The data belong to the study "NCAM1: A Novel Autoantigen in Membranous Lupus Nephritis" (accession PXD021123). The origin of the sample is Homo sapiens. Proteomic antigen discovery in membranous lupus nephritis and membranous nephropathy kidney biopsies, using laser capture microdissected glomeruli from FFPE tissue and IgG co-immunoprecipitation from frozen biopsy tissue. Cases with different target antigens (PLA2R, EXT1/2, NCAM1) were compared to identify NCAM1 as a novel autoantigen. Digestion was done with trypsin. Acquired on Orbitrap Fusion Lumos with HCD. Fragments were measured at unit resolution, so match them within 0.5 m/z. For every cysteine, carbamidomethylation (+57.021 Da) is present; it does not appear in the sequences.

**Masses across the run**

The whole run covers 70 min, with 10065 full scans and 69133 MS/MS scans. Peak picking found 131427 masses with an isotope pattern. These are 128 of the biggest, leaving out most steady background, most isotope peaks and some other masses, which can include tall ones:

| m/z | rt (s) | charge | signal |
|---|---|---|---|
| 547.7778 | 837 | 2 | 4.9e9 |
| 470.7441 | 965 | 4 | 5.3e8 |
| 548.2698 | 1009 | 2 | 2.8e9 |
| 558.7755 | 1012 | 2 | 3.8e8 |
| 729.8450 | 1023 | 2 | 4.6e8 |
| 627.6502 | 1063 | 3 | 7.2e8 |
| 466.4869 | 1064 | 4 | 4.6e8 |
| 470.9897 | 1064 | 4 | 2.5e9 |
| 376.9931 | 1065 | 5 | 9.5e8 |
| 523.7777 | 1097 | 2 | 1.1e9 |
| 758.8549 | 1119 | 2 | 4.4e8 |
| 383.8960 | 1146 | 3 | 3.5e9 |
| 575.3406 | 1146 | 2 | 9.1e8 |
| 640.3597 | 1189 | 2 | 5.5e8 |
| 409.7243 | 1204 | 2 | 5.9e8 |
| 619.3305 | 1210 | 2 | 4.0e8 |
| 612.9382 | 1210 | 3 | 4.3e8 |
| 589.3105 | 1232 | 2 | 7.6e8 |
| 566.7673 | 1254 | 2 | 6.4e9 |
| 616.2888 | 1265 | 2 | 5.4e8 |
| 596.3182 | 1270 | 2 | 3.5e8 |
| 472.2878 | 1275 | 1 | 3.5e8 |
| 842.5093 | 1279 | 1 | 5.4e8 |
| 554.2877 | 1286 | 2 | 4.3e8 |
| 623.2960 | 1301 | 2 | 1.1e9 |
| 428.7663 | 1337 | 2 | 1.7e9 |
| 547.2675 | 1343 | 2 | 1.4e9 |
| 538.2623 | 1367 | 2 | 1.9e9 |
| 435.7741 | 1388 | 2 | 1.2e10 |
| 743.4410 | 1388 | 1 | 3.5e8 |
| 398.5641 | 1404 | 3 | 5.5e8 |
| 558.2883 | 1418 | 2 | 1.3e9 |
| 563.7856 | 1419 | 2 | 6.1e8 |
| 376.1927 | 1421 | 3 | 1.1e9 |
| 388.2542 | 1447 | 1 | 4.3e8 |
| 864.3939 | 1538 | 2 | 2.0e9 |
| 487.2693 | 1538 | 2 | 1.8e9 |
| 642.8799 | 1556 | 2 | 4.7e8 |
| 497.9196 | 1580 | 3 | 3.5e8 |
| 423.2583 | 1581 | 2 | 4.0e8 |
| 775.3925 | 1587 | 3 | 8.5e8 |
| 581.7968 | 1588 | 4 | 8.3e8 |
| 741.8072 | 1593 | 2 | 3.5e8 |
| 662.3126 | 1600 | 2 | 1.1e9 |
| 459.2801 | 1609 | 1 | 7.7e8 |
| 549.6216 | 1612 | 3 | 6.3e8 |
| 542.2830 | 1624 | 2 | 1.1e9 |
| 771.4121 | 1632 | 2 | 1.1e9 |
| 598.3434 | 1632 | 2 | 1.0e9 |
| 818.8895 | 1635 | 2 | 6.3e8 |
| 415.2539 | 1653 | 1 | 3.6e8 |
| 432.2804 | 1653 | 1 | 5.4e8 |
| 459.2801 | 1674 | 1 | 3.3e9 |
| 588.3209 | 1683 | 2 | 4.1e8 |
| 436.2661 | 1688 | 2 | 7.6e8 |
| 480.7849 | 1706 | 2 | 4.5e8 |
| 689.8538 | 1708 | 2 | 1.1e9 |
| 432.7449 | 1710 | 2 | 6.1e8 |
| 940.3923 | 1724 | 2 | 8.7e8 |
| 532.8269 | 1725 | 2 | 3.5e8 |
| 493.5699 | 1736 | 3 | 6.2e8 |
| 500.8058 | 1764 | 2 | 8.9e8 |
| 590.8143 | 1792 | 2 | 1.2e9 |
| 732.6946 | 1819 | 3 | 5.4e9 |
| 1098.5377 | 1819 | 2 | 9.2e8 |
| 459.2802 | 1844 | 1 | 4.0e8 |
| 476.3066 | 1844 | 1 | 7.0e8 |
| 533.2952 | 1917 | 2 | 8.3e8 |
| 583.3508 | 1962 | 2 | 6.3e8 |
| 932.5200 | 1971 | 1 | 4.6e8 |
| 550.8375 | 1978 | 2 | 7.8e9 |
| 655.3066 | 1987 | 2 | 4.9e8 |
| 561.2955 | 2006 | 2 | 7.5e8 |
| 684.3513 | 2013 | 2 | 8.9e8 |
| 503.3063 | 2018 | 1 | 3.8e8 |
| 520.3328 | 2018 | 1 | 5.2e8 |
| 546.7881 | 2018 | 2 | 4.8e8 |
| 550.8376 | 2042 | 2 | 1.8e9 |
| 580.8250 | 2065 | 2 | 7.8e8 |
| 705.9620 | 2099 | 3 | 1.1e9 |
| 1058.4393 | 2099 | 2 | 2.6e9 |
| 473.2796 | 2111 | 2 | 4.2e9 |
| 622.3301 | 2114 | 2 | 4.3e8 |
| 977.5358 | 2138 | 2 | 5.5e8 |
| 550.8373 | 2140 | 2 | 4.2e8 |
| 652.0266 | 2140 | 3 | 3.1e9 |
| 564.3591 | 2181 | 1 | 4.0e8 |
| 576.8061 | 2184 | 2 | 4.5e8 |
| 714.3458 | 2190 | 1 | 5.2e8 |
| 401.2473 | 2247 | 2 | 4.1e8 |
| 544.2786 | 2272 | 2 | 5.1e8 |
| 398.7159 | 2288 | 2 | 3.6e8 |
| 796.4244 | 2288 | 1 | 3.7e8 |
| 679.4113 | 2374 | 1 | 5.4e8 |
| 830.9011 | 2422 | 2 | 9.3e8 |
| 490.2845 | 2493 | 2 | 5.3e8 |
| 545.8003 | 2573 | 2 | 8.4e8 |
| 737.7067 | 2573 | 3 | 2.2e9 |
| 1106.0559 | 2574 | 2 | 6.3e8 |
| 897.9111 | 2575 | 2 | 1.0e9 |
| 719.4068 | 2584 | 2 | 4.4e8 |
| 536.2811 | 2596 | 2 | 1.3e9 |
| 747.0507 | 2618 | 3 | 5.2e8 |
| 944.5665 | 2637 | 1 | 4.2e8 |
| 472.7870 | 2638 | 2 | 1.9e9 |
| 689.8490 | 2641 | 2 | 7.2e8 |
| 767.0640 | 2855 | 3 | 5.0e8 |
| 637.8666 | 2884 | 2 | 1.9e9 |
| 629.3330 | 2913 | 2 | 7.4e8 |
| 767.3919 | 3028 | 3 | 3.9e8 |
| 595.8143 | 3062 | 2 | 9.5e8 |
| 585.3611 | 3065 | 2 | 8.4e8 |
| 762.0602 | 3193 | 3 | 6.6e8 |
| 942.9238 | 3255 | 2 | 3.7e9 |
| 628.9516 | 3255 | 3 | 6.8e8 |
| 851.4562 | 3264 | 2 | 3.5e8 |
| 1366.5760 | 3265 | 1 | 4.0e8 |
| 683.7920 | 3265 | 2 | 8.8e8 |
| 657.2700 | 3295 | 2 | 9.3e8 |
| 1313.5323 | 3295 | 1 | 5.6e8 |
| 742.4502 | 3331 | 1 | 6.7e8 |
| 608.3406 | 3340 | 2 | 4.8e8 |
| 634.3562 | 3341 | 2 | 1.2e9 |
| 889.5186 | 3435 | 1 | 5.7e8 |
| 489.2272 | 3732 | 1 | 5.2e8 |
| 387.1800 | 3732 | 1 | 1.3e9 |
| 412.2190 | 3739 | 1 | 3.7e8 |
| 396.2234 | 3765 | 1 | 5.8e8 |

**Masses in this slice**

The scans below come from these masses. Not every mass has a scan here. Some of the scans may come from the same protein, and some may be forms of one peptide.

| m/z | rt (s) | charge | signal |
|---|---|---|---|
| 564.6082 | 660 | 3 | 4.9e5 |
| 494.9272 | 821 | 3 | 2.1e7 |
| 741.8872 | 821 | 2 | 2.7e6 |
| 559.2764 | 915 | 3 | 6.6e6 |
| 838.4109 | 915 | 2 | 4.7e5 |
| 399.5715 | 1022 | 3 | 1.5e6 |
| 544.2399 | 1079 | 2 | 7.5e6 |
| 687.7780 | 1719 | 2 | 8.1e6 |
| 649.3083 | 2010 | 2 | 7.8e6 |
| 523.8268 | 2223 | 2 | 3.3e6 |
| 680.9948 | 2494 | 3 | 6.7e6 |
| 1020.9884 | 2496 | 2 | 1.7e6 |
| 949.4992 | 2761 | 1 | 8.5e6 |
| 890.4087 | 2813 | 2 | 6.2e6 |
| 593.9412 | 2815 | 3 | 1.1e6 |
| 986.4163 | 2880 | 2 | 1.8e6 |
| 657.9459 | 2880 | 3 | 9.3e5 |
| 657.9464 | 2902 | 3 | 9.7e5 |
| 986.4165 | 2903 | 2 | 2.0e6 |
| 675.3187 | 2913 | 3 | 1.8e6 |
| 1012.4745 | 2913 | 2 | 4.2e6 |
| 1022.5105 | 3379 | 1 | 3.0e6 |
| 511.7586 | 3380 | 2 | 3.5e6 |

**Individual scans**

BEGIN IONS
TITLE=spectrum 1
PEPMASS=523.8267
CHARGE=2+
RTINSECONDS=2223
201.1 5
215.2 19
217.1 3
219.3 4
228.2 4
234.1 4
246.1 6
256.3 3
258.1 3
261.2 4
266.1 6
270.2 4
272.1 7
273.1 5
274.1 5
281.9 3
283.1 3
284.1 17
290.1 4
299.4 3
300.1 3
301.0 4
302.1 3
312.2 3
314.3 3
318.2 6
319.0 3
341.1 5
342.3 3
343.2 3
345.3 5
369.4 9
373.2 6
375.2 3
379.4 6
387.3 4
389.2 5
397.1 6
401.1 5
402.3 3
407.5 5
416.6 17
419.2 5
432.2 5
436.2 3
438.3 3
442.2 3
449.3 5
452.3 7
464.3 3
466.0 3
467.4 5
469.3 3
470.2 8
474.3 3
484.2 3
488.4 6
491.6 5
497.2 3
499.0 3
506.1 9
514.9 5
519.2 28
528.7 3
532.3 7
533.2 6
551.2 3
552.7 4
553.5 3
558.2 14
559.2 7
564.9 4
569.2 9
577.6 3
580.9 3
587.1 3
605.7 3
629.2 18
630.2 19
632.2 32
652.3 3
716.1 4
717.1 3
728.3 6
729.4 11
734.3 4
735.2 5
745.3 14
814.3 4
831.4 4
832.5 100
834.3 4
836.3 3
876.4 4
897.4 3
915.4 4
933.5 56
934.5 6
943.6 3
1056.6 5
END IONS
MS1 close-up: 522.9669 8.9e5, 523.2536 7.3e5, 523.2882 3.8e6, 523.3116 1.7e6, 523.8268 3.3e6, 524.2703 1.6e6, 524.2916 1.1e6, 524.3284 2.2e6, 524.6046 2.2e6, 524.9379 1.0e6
Peptide matches:
#1 ITSLISSVVK: 0.99
From: Secretory phospholipase A2 receptor (PLA2R1, Q13018)
Ions assigned: 832.5 is y8+, 933.5 is y9+, 632.2 is y6+, 519.2 is y5+, 215.2 is b2+, 284.1 is b3-H2O+, 416.6 is y8++, 745.3 is y7+, 246.1 is y2+, 397.1 is b4-H2O+, 934.5 is y9+ isotope, 432.2 is y4+, 274.1 is a3+, 345.3 is y3+, 387.3 is a4+

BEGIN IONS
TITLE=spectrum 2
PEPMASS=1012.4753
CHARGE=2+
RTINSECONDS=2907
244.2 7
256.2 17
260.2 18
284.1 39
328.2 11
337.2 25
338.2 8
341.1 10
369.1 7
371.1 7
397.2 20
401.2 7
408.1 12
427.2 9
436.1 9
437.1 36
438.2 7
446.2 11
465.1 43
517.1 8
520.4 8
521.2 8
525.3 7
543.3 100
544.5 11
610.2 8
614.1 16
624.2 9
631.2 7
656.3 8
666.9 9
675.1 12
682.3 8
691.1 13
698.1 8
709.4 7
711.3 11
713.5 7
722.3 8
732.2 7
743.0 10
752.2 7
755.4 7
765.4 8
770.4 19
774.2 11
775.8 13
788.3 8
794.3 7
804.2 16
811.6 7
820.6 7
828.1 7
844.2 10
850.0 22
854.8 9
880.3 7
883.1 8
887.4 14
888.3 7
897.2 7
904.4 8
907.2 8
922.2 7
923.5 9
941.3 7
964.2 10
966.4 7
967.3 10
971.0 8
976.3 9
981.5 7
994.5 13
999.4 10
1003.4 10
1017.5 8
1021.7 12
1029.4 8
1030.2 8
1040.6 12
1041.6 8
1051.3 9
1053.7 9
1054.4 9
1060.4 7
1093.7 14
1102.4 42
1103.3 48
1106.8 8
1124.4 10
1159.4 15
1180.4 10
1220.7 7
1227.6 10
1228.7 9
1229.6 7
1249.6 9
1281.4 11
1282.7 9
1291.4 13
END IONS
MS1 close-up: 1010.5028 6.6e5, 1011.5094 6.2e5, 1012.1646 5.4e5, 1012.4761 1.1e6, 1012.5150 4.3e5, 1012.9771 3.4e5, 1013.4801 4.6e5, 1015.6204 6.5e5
Peptide matches:
#1 [-17.0265]-QSEHPELCSETSIPWIK: 0.99
From: Secretory phospholipase A2 receptor (PLA2R1, Q13018)
Ions assigned: 543.3 is y4+, 465.1 is b4+, 437.1 is a4+, 260.2 is y2+, 804.2 is b7+, 691.1 is b6+, 446.2 is y3+, 328.2 is b3+, 1281.4 is b11+, 964.2 is b8+, 1003.4 is p-H2O++, 1180.4 is b10+, 1051.3 is b9+, 656.3 is y5+, 1060.4 is y9+, 525.3 is y4-H2O+, 1220.7 is y10+

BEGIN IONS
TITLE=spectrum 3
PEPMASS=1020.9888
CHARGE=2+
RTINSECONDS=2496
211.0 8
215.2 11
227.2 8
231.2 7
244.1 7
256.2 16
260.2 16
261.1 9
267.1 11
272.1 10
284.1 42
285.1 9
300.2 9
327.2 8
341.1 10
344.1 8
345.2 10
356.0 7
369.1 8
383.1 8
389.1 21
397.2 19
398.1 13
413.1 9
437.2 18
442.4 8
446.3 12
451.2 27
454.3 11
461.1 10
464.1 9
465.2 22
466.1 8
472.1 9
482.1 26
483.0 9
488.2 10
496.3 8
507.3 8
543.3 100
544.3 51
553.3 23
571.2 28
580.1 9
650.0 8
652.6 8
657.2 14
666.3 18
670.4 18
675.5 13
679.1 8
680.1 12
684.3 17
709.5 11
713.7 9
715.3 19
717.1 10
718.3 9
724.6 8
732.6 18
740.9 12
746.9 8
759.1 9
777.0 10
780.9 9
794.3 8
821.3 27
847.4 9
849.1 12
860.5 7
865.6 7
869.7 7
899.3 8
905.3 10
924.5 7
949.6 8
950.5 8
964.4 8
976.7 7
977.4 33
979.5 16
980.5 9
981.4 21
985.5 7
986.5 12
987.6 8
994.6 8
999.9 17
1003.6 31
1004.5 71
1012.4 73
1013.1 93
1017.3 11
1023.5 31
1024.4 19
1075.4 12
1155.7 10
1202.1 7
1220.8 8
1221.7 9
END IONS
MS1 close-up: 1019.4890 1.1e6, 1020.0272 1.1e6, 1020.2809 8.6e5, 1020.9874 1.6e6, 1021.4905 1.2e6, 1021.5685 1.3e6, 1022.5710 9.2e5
Against scan 2, this peptide measures about 17.03 Da heavier. Recurring here: scan 2's y2+, y3+ and y4+. Moved by the same mass: that scan's b3+ to 345.2, b4+ to 482.1, b7+ to 821.3, b8+ to 981.4.
Peptide matches:
#1 QSEHPELCSETSIPWIK: 0.98
From: Secretory phospholipase A2 receptor (PLA2R1, Q13018)
Ions assigned: 543.3 is y4+, 1012.4 is p-H2O++, 821.3 is b7+, 482.1 is b4+, 465.2 is b4-NH3+, 981.4 is b8+, 260.2 is y2+, 446.3 is y3+, 849.1 is y14++, 454.3 is a4+, 345.2 is b3+, 464.1 is b4-H2O+, 483.0 is b4+ isotope, 964.4 is b8-NH3+, 327.2 is b3-H2O+, 466.1 is b4-NH3+ isotope

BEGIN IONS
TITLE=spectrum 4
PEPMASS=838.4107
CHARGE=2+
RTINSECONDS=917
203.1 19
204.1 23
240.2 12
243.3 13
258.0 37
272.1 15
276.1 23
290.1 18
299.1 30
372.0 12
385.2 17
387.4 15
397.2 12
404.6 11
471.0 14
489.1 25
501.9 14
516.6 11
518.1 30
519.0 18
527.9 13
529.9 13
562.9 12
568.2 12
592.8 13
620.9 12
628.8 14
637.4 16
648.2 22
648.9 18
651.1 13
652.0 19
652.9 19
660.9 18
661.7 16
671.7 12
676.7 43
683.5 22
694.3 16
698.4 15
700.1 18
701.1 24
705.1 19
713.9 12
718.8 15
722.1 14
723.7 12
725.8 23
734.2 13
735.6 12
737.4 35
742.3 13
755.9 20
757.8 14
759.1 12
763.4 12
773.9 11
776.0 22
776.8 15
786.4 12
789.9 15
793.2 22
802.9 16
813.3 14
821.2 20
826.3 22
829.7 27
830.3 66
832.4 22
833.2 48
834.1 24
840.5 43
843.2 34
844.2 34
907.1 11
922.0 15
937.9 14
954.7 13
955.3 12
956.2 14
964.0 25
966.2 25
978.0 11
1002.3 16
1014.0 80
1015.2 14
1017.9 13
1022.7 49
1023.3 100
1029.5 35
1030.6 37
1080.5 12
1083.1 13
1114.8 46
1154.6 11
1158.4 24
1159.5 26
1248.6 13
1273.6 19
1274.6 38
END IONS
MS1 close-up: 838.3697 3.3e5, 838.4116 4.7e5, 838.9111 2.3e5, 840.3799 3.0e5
Peptide matches:
#1 AMSLCK[+14.0157]QPVENQEK: 0.90
From: Secretory phospholipase A2 receptor (PLA2R1, Q13018)
Ions assigned: 830.3 is p-NH3++, 833.2 is b7+, 737.4 is y12++, 1029.5 is b9+, 843.2 is y7+, 518.1 is y4+, 834.1 is b7+ isotope, 1158.4 is b10+, 276.1 is y2+, 705.1 is b6+, 1273.6 is y10+, 203.1 is b2+, 290.1 is b3+, 802.9 is y13++, 272.1 is b3-H2O+, 562.9 is b5+

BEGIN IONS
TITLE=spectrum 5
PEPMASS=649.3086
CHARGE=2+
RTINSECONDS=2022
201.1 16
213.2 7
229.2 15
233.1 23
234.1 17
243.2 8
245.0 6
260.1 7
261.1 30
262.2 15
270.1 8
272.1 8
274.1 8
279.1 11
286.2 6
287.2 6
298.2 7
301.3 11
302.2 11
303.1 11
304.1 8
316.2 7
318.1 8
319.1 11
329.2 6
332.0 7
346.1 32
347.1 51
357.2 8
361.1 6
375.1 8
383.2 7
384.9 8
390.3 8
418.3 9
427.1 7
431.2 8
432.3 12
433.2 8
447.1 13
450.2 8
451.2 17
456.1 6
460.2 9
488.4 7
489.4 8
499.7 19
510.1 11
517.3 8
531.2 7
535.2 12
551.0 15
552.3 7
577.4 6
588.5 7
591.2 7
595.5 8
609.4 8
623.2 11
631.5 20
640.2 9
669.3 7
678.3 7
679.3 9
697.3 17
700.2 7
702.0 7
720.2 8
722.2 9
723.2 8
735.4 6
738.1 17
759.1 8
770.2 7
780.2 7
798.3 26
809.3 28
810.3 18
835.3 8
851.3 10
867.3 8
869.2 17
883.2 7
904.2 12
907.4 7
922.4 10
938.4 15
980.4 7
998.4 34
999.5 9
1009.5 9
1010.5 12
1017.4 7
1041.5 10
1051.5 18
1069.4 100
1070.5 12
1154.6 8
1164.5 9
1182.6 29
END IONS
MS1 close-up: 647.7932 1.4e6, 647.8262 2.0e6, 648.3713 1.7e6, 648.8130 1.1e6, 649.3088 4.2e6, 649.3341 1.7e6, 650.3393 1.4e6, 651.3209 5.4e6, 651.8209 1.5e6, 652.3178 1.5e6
Peptide matches:
#1 MEADIHTAEALP: 0.99
From: Secretory phospholipase A2 receptor (PLA2R1, Q13018)
Ions assigned: 1069.4 is b10+, 998.4 is b9+, 261.1 is b2+, 1182.6 is b11+, 798.3 is b7+, 233.1 is a2+, 1051.5 is b10-H2O+, 869.2 is b8+, 697.3 is b6+, 229.2 is y2+, 447.1 is b4+, 1070.5 is b10+ isotope, 851.3 is b8-H2O+ or y8+, 640.2 is p-H2O++, 1164.5 is b11-H2O+, 679.3 is b6-H2O+, 999.5 is b9+ isotope, 1154.6 is a11+, 243.2 is b2-H2O+, 980.4 is b9-H2O+, 332.0 is b3+, 780.2 is b7-H2O+, 669.3 is a6+

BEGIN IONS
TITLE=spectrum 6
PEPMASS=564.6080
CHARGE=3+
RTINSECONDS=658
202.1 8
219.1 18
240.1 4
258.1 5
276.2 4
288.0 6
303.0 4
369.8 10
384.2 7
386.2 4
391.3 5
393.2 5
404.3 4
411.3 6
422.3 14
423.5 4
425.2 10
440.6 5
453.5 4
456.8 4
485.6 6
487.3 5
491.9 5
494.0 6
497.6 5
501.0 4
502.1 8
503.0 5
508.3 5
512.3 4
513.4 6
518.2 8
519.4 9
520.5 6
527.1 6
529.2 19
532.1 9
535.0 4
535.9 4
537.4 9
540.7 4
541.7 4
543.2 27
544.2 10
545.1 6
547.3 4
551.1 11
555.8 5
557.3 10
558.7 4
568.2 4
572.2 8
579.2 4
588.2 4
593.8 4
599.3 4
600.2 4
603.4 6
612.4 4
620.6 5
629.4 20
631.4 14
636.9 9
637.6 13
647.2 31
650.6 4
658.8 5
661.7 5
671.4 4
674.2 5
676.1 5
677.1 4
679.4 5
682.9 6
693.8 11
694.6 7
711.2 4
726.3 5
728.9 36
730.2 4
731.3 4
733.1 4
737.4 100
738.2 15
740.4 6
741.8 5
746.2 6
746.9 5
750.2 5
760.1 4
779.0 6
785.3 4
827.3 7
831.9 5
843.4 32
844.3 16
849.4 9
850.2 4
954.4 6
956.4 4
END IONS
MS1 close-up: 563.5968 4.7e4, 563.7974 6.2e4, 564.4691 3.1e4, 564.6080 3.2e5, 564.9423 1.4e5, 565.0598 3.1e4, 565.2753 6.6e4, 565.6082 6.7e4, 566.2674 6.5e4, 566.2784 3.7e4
Compared with scan 4, the neutral mass is about 16.00 Da heavier. The peaks in common include scan 4's y2+, y4+, y7+ and y12++. Moved by the same mass: that scan's b2+ to 219.1, b5+ to 579.2, b7+ to 849.4.
Peptide matches:
#1 AM[+15.9949]SLCK[+14.0157]QPVENQEK: 0.90
From: Secretory phospholipase A2 receptor (PLA2R1, Q13018)
Ions assigned: 737.4 is y12++, 843.4 is y7+, 647.2 is y5+, 219.1 is b2+, 844.3 is y7+ isotope, 422.3 is y7++, 637.6 is y10++, 693.8 is y11++, 557.3 is y9++, 425.2 is b7++, 849.4 is b7+, 518.2 is y4+, 258.1 is y2-H2O+, 579.2 is b5+, 386.2 is y3-H2O+, 850.2 is b7+ isotope, 276.2 is y2+, 404.3 is y3+

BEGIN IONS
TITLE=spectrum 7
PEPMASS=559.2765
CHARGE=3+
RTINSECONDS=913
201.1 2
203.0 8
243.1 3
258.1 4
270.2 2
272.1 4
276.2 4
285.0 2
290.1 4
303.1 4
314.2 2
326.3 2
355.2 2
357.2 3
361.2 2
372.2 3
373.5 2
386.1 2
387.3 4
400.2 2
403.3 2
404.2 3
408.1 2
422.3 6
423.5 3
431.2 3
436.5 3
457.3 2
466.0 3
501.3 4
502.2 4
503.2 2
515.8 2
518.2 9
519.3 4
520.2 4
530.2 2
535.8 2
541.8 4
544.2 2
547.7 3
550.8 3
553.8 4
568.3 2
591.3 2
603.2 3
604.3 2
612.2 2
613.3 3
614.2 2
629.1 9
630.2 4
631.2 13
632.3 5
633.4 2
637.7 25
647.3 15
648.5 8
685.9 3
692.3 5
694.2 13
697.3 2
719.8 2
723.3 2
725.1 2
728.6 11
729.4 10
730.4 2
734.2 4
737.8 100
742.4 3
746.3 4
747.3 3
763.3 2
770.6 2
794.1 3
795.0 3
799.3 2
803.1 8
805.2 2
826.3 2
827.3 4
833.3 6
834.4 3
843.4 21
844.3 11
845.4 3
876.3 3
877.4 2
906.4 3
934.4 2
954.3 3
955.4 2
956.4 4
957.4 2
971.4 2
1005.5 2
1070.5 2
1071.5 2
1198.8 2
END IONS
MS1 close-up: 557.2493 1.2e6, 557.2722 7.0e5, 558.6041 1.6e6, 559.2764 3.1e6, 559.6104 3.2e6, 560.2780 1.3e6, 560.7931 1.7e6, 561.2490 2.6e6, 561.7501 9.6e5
The same neutral mass as scan 4, in a different charge state and at about the same time. The peaks in common include scan 4's b2+, b3+, b7+, y2+, y4+, y7+, y12++ and y13++.
Peptide matches:
#1 AMSLCK[+14.0157]QPVENQEK: 0.90
From: Secretory phospholipase A2 receptor (PLA2R1, Q13018)
Ions assigned: 737.8 is y12++, 637.7 is y10++, 843.4 is y7+, 647.3 is y5+, 694.2 is y11++, 728.6 is y12-H2O++ or y12-NH3++, 844.3 is y7+ isotope, 518.2 is y4+, 803.1 is y13++, 203.0 is b2+, 422.3 is y7++, 833.3 is b7+, 746.3 is y6+, 276.2 is y2+, 519.3 is y4+ isotope, 258.1 is y2-H2O+, 290.1 is b3+, 834.4 is b7+ isotope, 404.2 is y3+, 971.4 is y8+

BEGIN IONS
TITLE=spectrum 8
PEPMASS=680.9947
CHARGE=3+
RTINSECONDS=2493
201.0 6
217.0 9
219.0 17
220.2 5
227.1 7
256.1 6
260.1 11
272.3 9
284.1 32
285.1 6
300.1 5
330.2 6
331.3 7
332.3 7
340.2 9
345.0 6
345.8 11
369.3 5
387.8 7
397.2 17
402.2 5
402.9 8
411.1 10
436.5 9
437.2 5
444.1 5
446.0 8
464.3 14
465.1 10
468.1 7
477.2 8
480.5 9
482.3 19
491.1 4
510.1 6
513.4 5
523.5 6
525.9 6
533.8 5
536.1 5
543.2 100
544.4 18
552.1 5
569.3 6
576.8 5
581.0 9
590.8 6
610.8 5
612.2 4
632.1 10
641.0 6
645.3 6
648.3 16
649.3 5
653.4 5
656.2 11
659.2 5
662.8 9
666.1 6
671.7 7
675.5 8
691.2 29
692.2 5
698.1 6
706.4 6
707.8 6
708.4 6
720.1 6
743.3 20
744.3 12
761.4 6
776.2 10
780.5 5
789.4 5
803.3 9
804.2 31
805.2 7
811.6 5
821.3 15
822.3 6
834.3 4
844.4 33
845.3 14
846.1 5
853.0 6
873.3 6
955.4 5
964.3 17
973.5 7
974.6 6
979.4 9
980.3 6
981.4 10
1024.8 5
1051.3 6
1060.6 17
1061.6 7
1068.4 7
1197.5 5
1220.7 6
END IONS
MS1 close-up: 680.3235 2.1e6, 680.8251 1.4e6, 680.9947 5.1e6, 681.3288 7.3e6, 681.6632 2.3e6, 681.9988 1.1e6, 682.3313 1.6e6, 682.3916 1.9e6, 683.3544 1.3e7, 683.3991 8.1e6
Same neutral mass as scan 3, at another charge and at about the same time. Recurring here: that scan's b3+, b7+, b8+, y2+ and y4+.
Peptide matches:
#1 QSEHPELCSETSIPWIK: 0.99
From: Secretory phospholipase A2 receptor (PLA2R1, Q13018)
Ions assigned: 543.2 is y4+, 844.4 is y7+, 804.2 is b7-NH3+, 691.2 is b6-NH3+, 743.3 is y6+, 482.3 is b4+ or b8-H2O++, 544.4 is y4+ isotope, 1060.6 is y9+, 821.3 is b7+, 845.3 is y7+ isotope, 744.3 is y6+ isotope, 260.1 is y2+, 656.2 is y5+, 411.1 is b7++, 981.4 is b8+, 803.3 is b7-H2O+, 272.3 is y4++, 1061.6 is y9+ isotope, 805.2 is b7-NH3+ isotope, 1068.4 is b9+, 973.5 is y8+, 822.3 is b7+ isotope, 345.0 is b3+, 1197.5 is b10+, 692.2 is b6-NH3+ isotope, 610.8 is y10++

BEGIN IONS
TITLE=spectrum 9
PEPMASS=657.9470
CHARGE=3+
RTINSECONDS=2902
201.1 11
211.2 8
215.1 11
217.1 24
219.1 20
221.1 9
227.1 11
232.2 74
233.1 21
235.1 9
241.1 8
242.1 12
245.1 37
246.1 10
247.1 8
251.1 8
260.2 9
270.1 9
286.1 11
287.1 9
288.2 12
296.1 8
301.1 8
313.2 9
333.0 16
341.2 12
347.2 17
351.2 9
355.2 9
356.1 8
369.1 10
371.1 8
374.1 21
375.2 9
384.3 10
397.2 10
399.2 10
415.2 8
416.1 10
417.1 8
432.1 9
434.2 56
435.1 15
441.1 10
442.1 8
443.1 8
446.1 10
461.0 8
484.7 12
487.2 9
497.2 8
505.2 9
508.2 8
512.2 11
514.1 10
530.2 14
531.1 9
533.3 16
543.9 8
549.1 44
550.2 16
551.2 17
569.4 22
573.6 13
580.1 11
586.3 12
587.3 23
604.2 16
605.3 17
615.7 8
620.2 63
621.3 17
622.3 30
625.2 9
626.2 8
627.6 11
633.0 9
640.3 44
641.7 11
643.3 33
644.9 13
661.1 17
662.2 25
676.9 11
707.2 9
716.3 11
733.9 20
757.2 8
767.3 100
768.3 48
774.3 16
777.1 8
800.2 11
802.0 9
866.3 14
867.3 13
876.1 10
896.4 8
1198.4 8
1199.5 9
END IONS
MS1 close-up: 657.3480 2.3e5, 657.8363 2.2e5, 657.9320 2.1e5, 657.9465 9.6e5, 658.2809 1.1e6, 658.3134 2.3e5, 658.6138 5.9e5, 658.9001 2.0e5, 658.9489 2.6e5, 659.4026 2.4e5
Peptide matches:
#1 DEESSLLGDCVFADSN[+0.9840]GR: 0.98
From: Secretory phospholipase A2 receptor (PLA2R1, Q13018)
Ions assigned: 767.3 is y7+, 232.2 is y2+, 620.2 is y6+, 434.2 is y4+, 768.3 is y7+ isotope, 549.1 is y5+, 245.1 is b2+, 643.3 is b6-H2O+, 374.1 is b3+, 621.3 is y6+ isotope, 347.2 is y3+, 550.2 is y5+ isotope, 774.3 is b7+, 435.1 is y4+ isotope, 866.3 is y8+, 530.2 is b5-H2O+, 215.1 is y2-NH3+, 676.9 is b12++, 416.1 is y4-H2O+ or b8++, 461.0 is b4+, 1198.4 is y11+

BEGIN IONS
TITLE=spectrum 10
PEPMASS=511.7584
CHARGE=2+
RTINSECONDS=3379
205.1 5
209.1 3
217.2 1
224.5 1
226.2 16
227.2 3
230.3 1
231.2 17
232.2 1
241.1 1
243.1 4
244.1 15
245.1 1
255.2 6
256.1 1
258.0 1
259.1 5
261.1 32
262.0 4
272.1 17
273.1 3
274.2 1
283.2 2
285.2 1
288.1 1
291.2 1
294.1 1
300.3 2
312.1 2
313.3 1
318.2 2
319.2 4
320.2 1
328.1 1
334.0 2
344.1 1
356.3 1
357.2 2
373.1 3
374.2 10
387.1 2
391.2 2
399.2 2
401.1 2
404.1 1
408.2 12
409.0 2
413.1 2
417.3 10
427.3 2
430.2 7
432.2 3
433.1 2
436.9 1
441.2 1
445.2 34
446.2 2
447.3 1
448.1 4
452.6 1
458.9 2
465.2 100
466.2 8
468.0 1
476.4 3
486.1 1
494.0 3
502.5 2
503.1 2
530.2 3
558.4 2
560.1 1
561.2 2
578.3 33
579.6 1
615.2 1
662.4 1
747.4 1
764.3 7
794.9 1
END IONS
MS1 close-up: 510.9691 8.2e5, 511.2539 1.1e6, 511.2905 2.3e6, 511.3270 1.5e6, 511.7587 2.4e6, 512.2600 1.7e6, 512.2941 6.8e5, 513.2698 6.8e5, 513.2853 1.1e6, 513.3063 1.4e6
Peptide matches:
#1 [-17.0265]-QFWIGFNK: 0.99
From: Secretory phospholipase A2 receptor (PLA2R1, Q13018)
Ions assigned: 465.2 is y4+, 445.2 is b3+, 578.3 is y5+, 261.1 is y2+, 231.2 is a2+, 244.1 is y2-NH3+, 408.2 is y3+, 417.3 is a3+, 466.2 is y4+ isotope, 259.1 is b2+, 448.1 is y4-NH3+, 243.1 is y2-H2O+, 530.2 is a4+, 427.3 is b3-H2O+, 446.2 is b3+ isotope, 409.0 is y3+ isotope

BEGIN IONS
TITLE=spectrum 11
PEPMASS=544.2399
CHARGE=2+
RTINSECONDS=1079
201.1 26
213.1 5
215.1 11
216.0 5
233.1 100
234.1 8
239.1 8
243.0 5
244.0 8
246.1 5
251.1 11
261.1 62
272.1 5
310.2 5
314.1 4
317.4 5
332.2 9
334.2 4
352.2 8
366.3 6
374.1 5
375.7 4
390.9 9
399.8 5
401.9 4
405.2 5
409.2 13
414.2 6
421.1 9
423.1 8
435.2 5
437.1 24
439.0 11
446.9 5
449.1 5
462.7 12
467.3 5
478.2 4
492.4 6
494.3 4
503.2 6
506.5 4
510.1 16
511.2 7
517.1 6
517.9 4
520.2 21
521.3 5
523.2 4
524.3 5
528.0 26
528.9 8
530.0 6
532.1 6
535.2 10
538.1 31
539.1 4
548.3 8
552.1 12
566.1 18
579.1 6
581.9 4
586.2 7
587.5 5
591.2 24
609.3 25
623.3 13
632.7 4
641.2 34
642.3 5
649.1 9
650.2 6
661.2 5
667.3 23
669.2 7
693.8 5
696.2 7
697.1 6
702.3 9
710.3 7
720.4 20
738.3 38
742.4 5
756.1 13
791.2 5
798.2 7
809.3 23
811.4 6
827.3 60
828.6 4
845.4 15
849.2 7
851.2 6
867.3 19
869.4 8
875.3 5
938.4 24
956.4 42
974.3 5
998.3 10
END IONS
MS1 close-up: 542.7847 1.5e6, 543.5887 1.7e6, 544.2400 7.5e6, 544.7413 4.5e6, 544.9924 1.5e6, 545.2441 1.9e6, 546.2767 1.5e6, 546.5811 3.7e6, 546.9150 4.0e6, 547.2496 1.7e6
Compared with scan 5, this peptide measures about 210.14 Da lighter. Shared peaks include that scan's b2+, b3+, b7+, b8+ and b9+.
Peptide matches:
#1 MEADIHTAEA: 0.99
From: Secretory phospholipase A2 receptor (PLA2R1, Q13018)
Ions assigned: 233.1 is a2+, 261.1 is b2+, 827.3 is y8+, 956.4 is y9+, 641.2 is y6+, 201.1 is y2-H2O+, 528.0 is y5+, 938.4 is y9-H2O+, 809.3 is y8-H2O+, 510.1 is y5-H2O+, 756.1 is y7+, 623.3 is y6-H2O+, 535.2 is p-H2O++, 998.3 is b9+, 332.2 is b3+, 390.9 is y4+ or b7-H2O++, 528.9 is y5+ isotope, 869.4 is b8+, 798.2 is b7+, 511.2 is y5-H2O+ isotope, 243.0 is b2-H2O+, 642.3 is y6+ isotope, 314.1 is b3-H2O+

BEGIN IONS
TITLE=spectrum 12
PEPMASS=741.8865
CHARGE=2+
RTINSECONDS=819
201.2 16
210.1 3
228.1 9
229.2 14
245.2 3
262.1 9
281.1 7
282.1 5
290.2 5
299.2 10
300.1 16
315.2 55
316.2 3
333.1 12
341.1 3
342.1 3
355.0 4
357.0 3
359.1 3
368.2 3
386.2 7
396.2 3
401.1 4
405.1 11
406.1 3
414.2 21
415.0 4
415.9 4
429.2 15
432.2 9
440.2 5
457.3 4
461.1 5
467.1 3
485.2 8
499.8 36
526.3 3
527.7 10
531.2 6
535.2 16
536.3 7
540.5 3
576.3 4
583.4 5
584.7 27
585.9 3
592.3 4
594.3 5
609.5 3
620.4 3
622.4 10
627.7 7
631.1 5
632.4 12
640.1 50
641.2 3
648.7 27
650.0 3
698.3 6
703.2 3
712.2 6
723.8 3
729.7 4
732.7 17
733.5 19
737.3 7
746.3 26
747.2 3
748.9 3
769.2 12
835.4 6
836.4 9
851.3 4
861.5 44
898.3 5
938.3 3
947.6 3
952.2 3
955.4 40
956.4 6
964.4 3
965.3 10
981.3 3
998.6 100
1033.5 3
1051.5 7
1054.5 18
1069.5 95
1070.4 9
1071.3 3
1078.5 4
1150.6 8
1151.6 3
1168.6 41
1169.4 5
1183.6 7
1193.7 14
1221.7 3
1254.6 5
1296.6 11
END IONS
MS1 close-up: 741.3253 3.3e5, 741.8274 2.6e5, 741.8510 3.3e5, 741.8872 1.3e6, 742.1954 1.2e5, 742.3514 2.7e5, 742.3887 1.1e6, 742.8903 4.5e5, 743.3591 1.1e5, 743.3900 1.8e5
Peptide matches:
#1 SVQVAHDNTVVASR: 0.99
From: Secretory phospholipase A2 receptor (PLA2R1, Q13018)
Ions assigned: 998.6 is y9+, 1069.5 is y10+, 315.2 is b3+, 861.5 is y8+, 1168.6 is y11+, 499.8 is y9++, 584.7 is y11++, 648.7 is y12++, 746.3 is y7+, 414.2 is b4+, 732.7 is p-H2O++, 535.2 is y10++, 333.1 is y3+, 632.4 is y6+, 1296.6 is y12+, 622.4 is b6+, 432.2 is y4+, 1070.4 is y10+ isotope, 262.1 is y2+, 485.2 is b5+, 386.2 is a4+, 737.3 is b7+, 594.3 is a6+, 415.0 is b4+ isotope, 457.3 is a5+, 396.2 is b4-H2O+, 1221.7 is b12+, 747.2 is y7+ isotope, 1033.5 is b10-H2O+

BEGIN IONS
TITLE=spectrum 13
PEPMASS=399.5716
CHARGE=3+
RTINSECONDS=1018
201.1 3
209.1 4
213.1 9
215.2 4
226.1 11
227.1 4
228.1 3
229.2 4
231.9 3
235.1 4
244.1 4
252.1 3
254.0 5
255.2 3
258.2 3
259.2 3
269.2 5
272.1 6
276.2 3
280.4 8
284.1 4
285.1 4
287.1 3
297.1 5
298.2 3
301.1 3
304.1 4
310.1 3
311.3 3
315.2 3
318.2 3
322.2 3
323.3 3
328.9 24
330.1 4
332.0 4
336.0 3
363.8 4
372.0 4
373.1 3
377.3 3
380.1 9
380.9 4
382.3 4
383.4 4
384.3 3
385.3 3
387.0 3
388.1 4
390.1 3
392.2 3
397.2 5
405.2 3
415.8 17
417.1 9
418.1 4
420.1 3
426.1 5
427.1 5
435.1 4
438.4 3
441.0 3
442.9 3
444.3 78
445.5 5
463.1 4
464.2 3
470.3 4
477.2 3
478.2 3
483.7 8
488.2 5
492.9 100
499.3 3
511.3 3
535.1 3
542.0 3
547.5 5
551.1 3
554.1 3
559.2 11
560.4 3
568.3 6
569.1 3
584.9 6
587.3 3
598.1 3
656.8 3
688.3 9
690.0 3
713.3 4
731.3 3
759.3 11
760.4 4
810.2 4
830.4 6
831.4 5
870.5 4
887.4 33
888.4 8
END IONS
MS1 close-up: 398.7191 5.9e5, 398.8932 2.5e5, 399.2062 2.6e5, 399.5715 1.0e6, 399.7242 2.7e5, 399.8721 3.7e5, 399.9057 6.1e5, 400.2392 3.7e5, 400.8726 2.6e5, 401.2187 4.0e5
Peptide matches:
#1 VIPGAAEK[+14.0157]IER: 0.85
From: Septin-2 (SEPTIN2, Q15019)
Ions assigned: 492.9 is y9++, 444.3 is y8++, 887.4 is y8+, 328.9 is y9+++, 415.8 is y7++, 559.2 is y4+, 759.3 is y6+, 213.1 is b2+, 417.1 is y3+, 380.1 is y6++, 688.3 is y5+, 888.4 is y8+ isotope, 280.4 is y4++, 483.7 is y9-H2O++, 830.4 is y7+, 760.4 is y6+ isotope, 304.1 is y2+, 560.4 is y4+ isotope, 310.1 is b3+

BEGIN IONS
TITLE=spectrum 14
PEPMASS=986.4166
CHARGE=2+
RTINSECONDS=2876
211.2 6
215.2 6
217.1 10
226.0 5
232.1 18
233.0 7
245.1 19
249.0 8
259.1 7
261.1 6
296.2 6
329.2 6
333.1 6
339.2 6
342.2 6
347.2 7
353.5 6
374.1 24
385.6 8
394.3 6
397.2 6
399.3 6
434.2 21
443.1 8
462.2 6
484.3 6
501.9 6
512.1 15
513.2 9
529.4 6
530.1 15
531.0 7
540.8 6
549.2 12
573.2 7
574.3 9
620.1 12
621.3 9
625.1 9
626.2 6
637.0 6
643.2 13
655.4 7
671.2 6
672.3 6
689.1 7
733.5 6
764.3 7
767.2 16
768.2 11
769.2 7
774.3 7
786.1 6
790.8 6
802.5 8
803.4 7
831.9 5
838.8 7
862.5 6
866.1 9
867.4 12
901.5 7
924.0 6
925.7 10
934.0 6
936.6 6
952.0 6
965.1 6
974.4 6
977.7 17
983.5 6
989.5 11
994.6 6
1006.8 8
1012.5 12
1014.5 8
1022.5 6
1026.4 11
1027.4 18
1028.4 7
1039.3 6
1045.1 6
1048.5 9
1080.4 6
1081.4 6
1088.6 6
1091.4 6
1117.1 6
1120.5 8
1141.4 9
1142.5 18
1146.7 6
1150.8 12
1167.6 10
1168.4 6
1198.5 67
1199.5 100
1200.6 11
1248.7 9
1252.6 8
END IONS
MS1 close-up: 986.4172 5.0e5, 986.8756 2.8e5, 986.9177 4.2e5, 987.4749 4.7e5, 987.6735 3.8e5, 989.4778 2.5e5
The same neutral mass as scan 9, in a different charge state and at about the same time. The peaks in common include scan 9's b7+, y2+, y3+, y4+, y5+, y6+, y7+ and y11+.
Peptide matches:
#1 DEESSLLGDCVFADSN[+0.9840]GR: 0.98
From: Secretory phospholipase A2 receptor (PLA2R1, Q13018)
Ions assigned: 1198.5 is y11+, 374.1 is b3+, 434.2 is y4+, 245.1 is b2+, 232.1 is y2+, 977.7 is p-H2O++, 767.2 is y7+, 530.1 is b5-H2O+, 643.2 is b6-H2O+, 549.2 is y5+, 620.1 is y6+, 1026.4 is y9+, 217.1 is a2+, 1141.4 is y10+, 443.1 is b4-H2O+, 531.0 is b5-H2O+ isotope, 774.3 is b7+, 347.2 is y3+, 329.2 is y3-H2O+, 215.2 is y2-NH3+

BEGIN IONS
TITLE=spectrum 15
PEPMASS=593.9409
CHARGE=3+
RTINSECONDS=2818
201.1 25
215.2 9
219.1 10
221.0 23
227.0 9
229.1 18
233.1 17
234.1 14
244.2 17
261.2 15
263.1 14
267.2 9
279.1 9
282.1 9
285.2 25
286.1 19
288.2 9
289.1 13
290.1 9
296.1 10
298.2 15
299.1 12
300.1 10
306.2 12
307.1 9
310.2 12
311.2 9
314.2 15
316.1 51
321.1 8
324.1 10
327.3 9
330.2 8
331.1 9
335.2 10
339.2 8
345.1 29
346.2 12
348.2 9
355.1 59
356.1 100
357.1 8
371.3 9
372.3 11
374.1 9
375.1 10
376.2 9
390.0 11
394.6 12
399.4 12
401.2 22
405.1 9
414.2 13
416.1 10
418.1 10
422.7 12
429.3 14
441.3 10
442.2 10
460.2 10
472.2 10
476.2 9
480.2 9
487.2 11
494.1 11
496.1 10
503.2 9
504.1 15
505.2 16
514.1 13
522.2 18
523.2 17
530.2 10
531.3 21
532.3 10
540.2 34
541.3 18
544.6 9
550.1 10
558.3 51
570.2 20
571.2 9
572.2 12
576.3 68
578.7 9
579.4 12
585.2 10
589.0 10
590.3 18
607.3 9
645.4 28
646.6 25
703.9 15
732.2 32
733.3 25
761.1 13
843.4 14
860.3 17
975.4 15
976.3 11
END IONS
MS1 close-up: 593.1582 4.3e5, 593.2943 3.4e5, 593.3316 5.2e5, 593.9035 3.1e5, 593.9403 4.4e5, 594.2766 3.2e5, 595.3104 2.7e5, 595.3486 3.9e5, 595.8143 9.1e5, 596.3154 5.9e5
Peptide matches:
#1 WFDGTPTDQSNWGIR: 0.90
From: Secretory phospholipase A2 receptor (PLA2R1, Q13018)
Ions assigned: 316.1 is b2-H2O+, 732.2 is y6+, 345.1 is y3+, 645.4 is y5+, 531.3 is y4+, 860.3 is y7+, 975.4 is y8+, 976.3 is y8+ isotope, 532.3 is y4+ isotope, 607.3 is b5+, 288.2 is y2+

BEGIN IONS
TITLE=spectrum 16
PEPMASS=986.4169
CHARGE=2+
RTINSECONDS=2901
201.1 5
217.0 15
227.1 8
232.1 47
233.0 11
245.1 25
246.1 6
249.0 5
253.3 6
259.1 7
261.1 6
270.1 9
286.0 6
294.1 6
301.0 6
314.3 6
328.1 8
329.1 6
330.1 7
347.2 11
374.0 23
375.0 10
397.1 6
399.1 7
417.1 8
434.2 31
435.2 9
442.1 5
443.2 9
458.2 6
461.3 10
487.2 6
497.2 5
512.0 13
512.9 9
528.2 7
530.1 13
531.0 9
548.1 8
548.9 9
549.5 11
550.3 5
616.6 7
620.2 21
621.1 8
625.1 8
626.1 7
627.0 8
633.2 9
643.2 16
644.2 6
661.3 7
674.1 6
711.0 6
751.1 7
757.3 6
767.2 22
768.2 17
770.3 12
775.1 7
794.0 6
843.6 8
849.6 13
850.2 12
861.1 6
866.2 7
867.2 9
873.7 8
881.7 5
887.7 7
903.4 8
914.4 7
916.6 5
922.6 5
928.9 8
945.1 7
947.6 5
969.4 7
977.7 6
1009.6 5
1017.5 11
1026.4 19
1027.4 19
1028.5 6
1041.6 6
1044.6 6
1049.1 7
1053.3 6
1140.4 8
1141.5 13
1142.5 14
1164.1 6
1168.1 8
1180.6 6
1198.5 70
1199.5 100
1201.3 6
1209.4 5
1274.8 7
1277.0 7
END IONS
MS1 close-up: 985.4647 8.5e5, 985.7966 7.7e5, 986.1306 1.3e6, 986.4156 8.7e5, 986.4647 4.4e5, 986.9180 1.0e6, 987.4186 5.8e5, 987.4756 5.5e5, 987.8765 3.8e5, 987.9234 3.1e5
Same neutral mass as scan 9, in a different charge state and at about the same time. Shared peaks include scan 9's b4+, y2+, y3+, y4+, y6+, y7+, y8+ and y11+.
Peptide matches:
#1 DEESSLLGDCVFADSN[+0.9840]GR: 0.98
From: Secretory phospholipase A2 receptor (PLA2R1, Q13018)
Ions assigned: 1198.5 is y11+, 232.1 is y2+, 434.2 is y4+, 245.1 is b2+, 374.0 is b3+, 767.2 is y7+, 620.2 is y6+, 1026.4 is y9+, 643.2 is b6-H2O+, 217.0 is a2+, 530.1 is b5-H2O+, 1141.5 is y10+, 347.2 is y3+, 461.3 is b4+, 443.2 is b4-H2O+, 435.2 is y4+ isotope, 633.2 is a6+, 417.1 is y4-NH3+, 621.1 is y6+ isotope, 548.1 is b5+, 227.1 is b2-H2O+, 330.1 is y3-NH3+, 866.2 is y8+, 661.3 is b6+, 644.2 is b6-H2O+ isotope

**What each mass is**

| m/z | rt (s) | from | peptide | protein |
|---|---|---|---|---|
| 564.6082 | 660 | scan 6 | AM[+15.9949]SLCK[+14.0157]QPVENQEK | PLA2R1 |
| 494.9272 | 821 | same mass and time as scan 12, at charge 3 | SVQVAHDNTVVASR | PLA2R1 |
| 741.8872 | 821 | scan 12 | SVQVAHDNTVVASR | PLA2R1 |
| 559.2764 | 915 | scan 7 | AMSLCK[+14.0157]QPVENQEK | PLA2R1 |
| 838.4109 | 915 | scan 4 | AMSLCK[+14.0157]QPVENQEK | PLA2R1 |
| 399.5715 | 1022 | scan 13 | VIPGAAEK[+14.0157]IER | SEPTIN2 |
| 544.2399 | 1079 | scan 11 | MEADIHTAEA | PLA2R1 |
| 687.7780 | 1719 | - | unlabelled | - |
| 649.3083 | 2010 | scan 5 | MEADIHTAEALP | PLA2R1 |
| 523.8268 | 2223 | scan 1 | ITSLISSVVK | PLA2R1 |
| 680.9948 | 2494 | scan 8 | QSEHPELCSETSIPWIK | PLA2R1 |
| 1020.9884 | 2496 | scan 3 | QSEHPELCSETSIPWIK | PLA2R1 |
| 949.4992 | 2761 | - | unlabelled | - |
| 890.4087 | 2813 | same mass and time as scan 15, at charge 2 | WFDGTPTDQSNWGIR | PLA2R1 |
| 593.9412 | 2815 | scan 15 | WFDGTPTDQSNWGIR | PLA2R1 |
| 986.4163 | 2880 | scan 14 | DEESSLLGDCVFADSN[+0.9840]GR | PLA2R1 |
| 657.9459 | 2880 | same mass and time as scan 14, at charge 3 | DEESSLLGDCVFADSN[+0.9840]GR | PLA2R1 |
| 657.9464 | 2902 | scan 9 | DEESSLLGDCVFADSN[+0.9840]GR | PLA2R1 |
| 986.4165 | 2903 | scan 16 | DEESSLLGDCVFADSN[+0.9840]GR | PLA2R1 |
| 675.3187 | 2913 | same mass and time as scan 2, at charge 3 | [-17.0265]-QSEHPELCSETSIPWIK | PLA2R1 |
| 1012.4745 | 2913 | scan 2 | [-17.0265]-QSEHPELCSETSIPWIK | PLA2R1 |
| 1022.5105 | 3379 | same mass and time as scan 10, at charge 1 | [-17.0265]-QFWIGFNK | PLA2R1 |
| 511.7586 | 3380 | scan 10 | [-17.0265]-QFWIGFNK | PLA2R1 |

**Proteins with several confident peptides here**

- Scans 1, 2, 3, 4, 5, 6, 7, 8, 9, 10, 11, 12, 14, 15 and 16: 9 peptides of Secretory phospholipase A2 receptor (PLA2R1, Q13018). These scans cover residues 129-142, 561-570, 639-652, 733-740, 1200-1217, 1240-1256, 1328-1342 and 1379-1390 of its 1463 residues.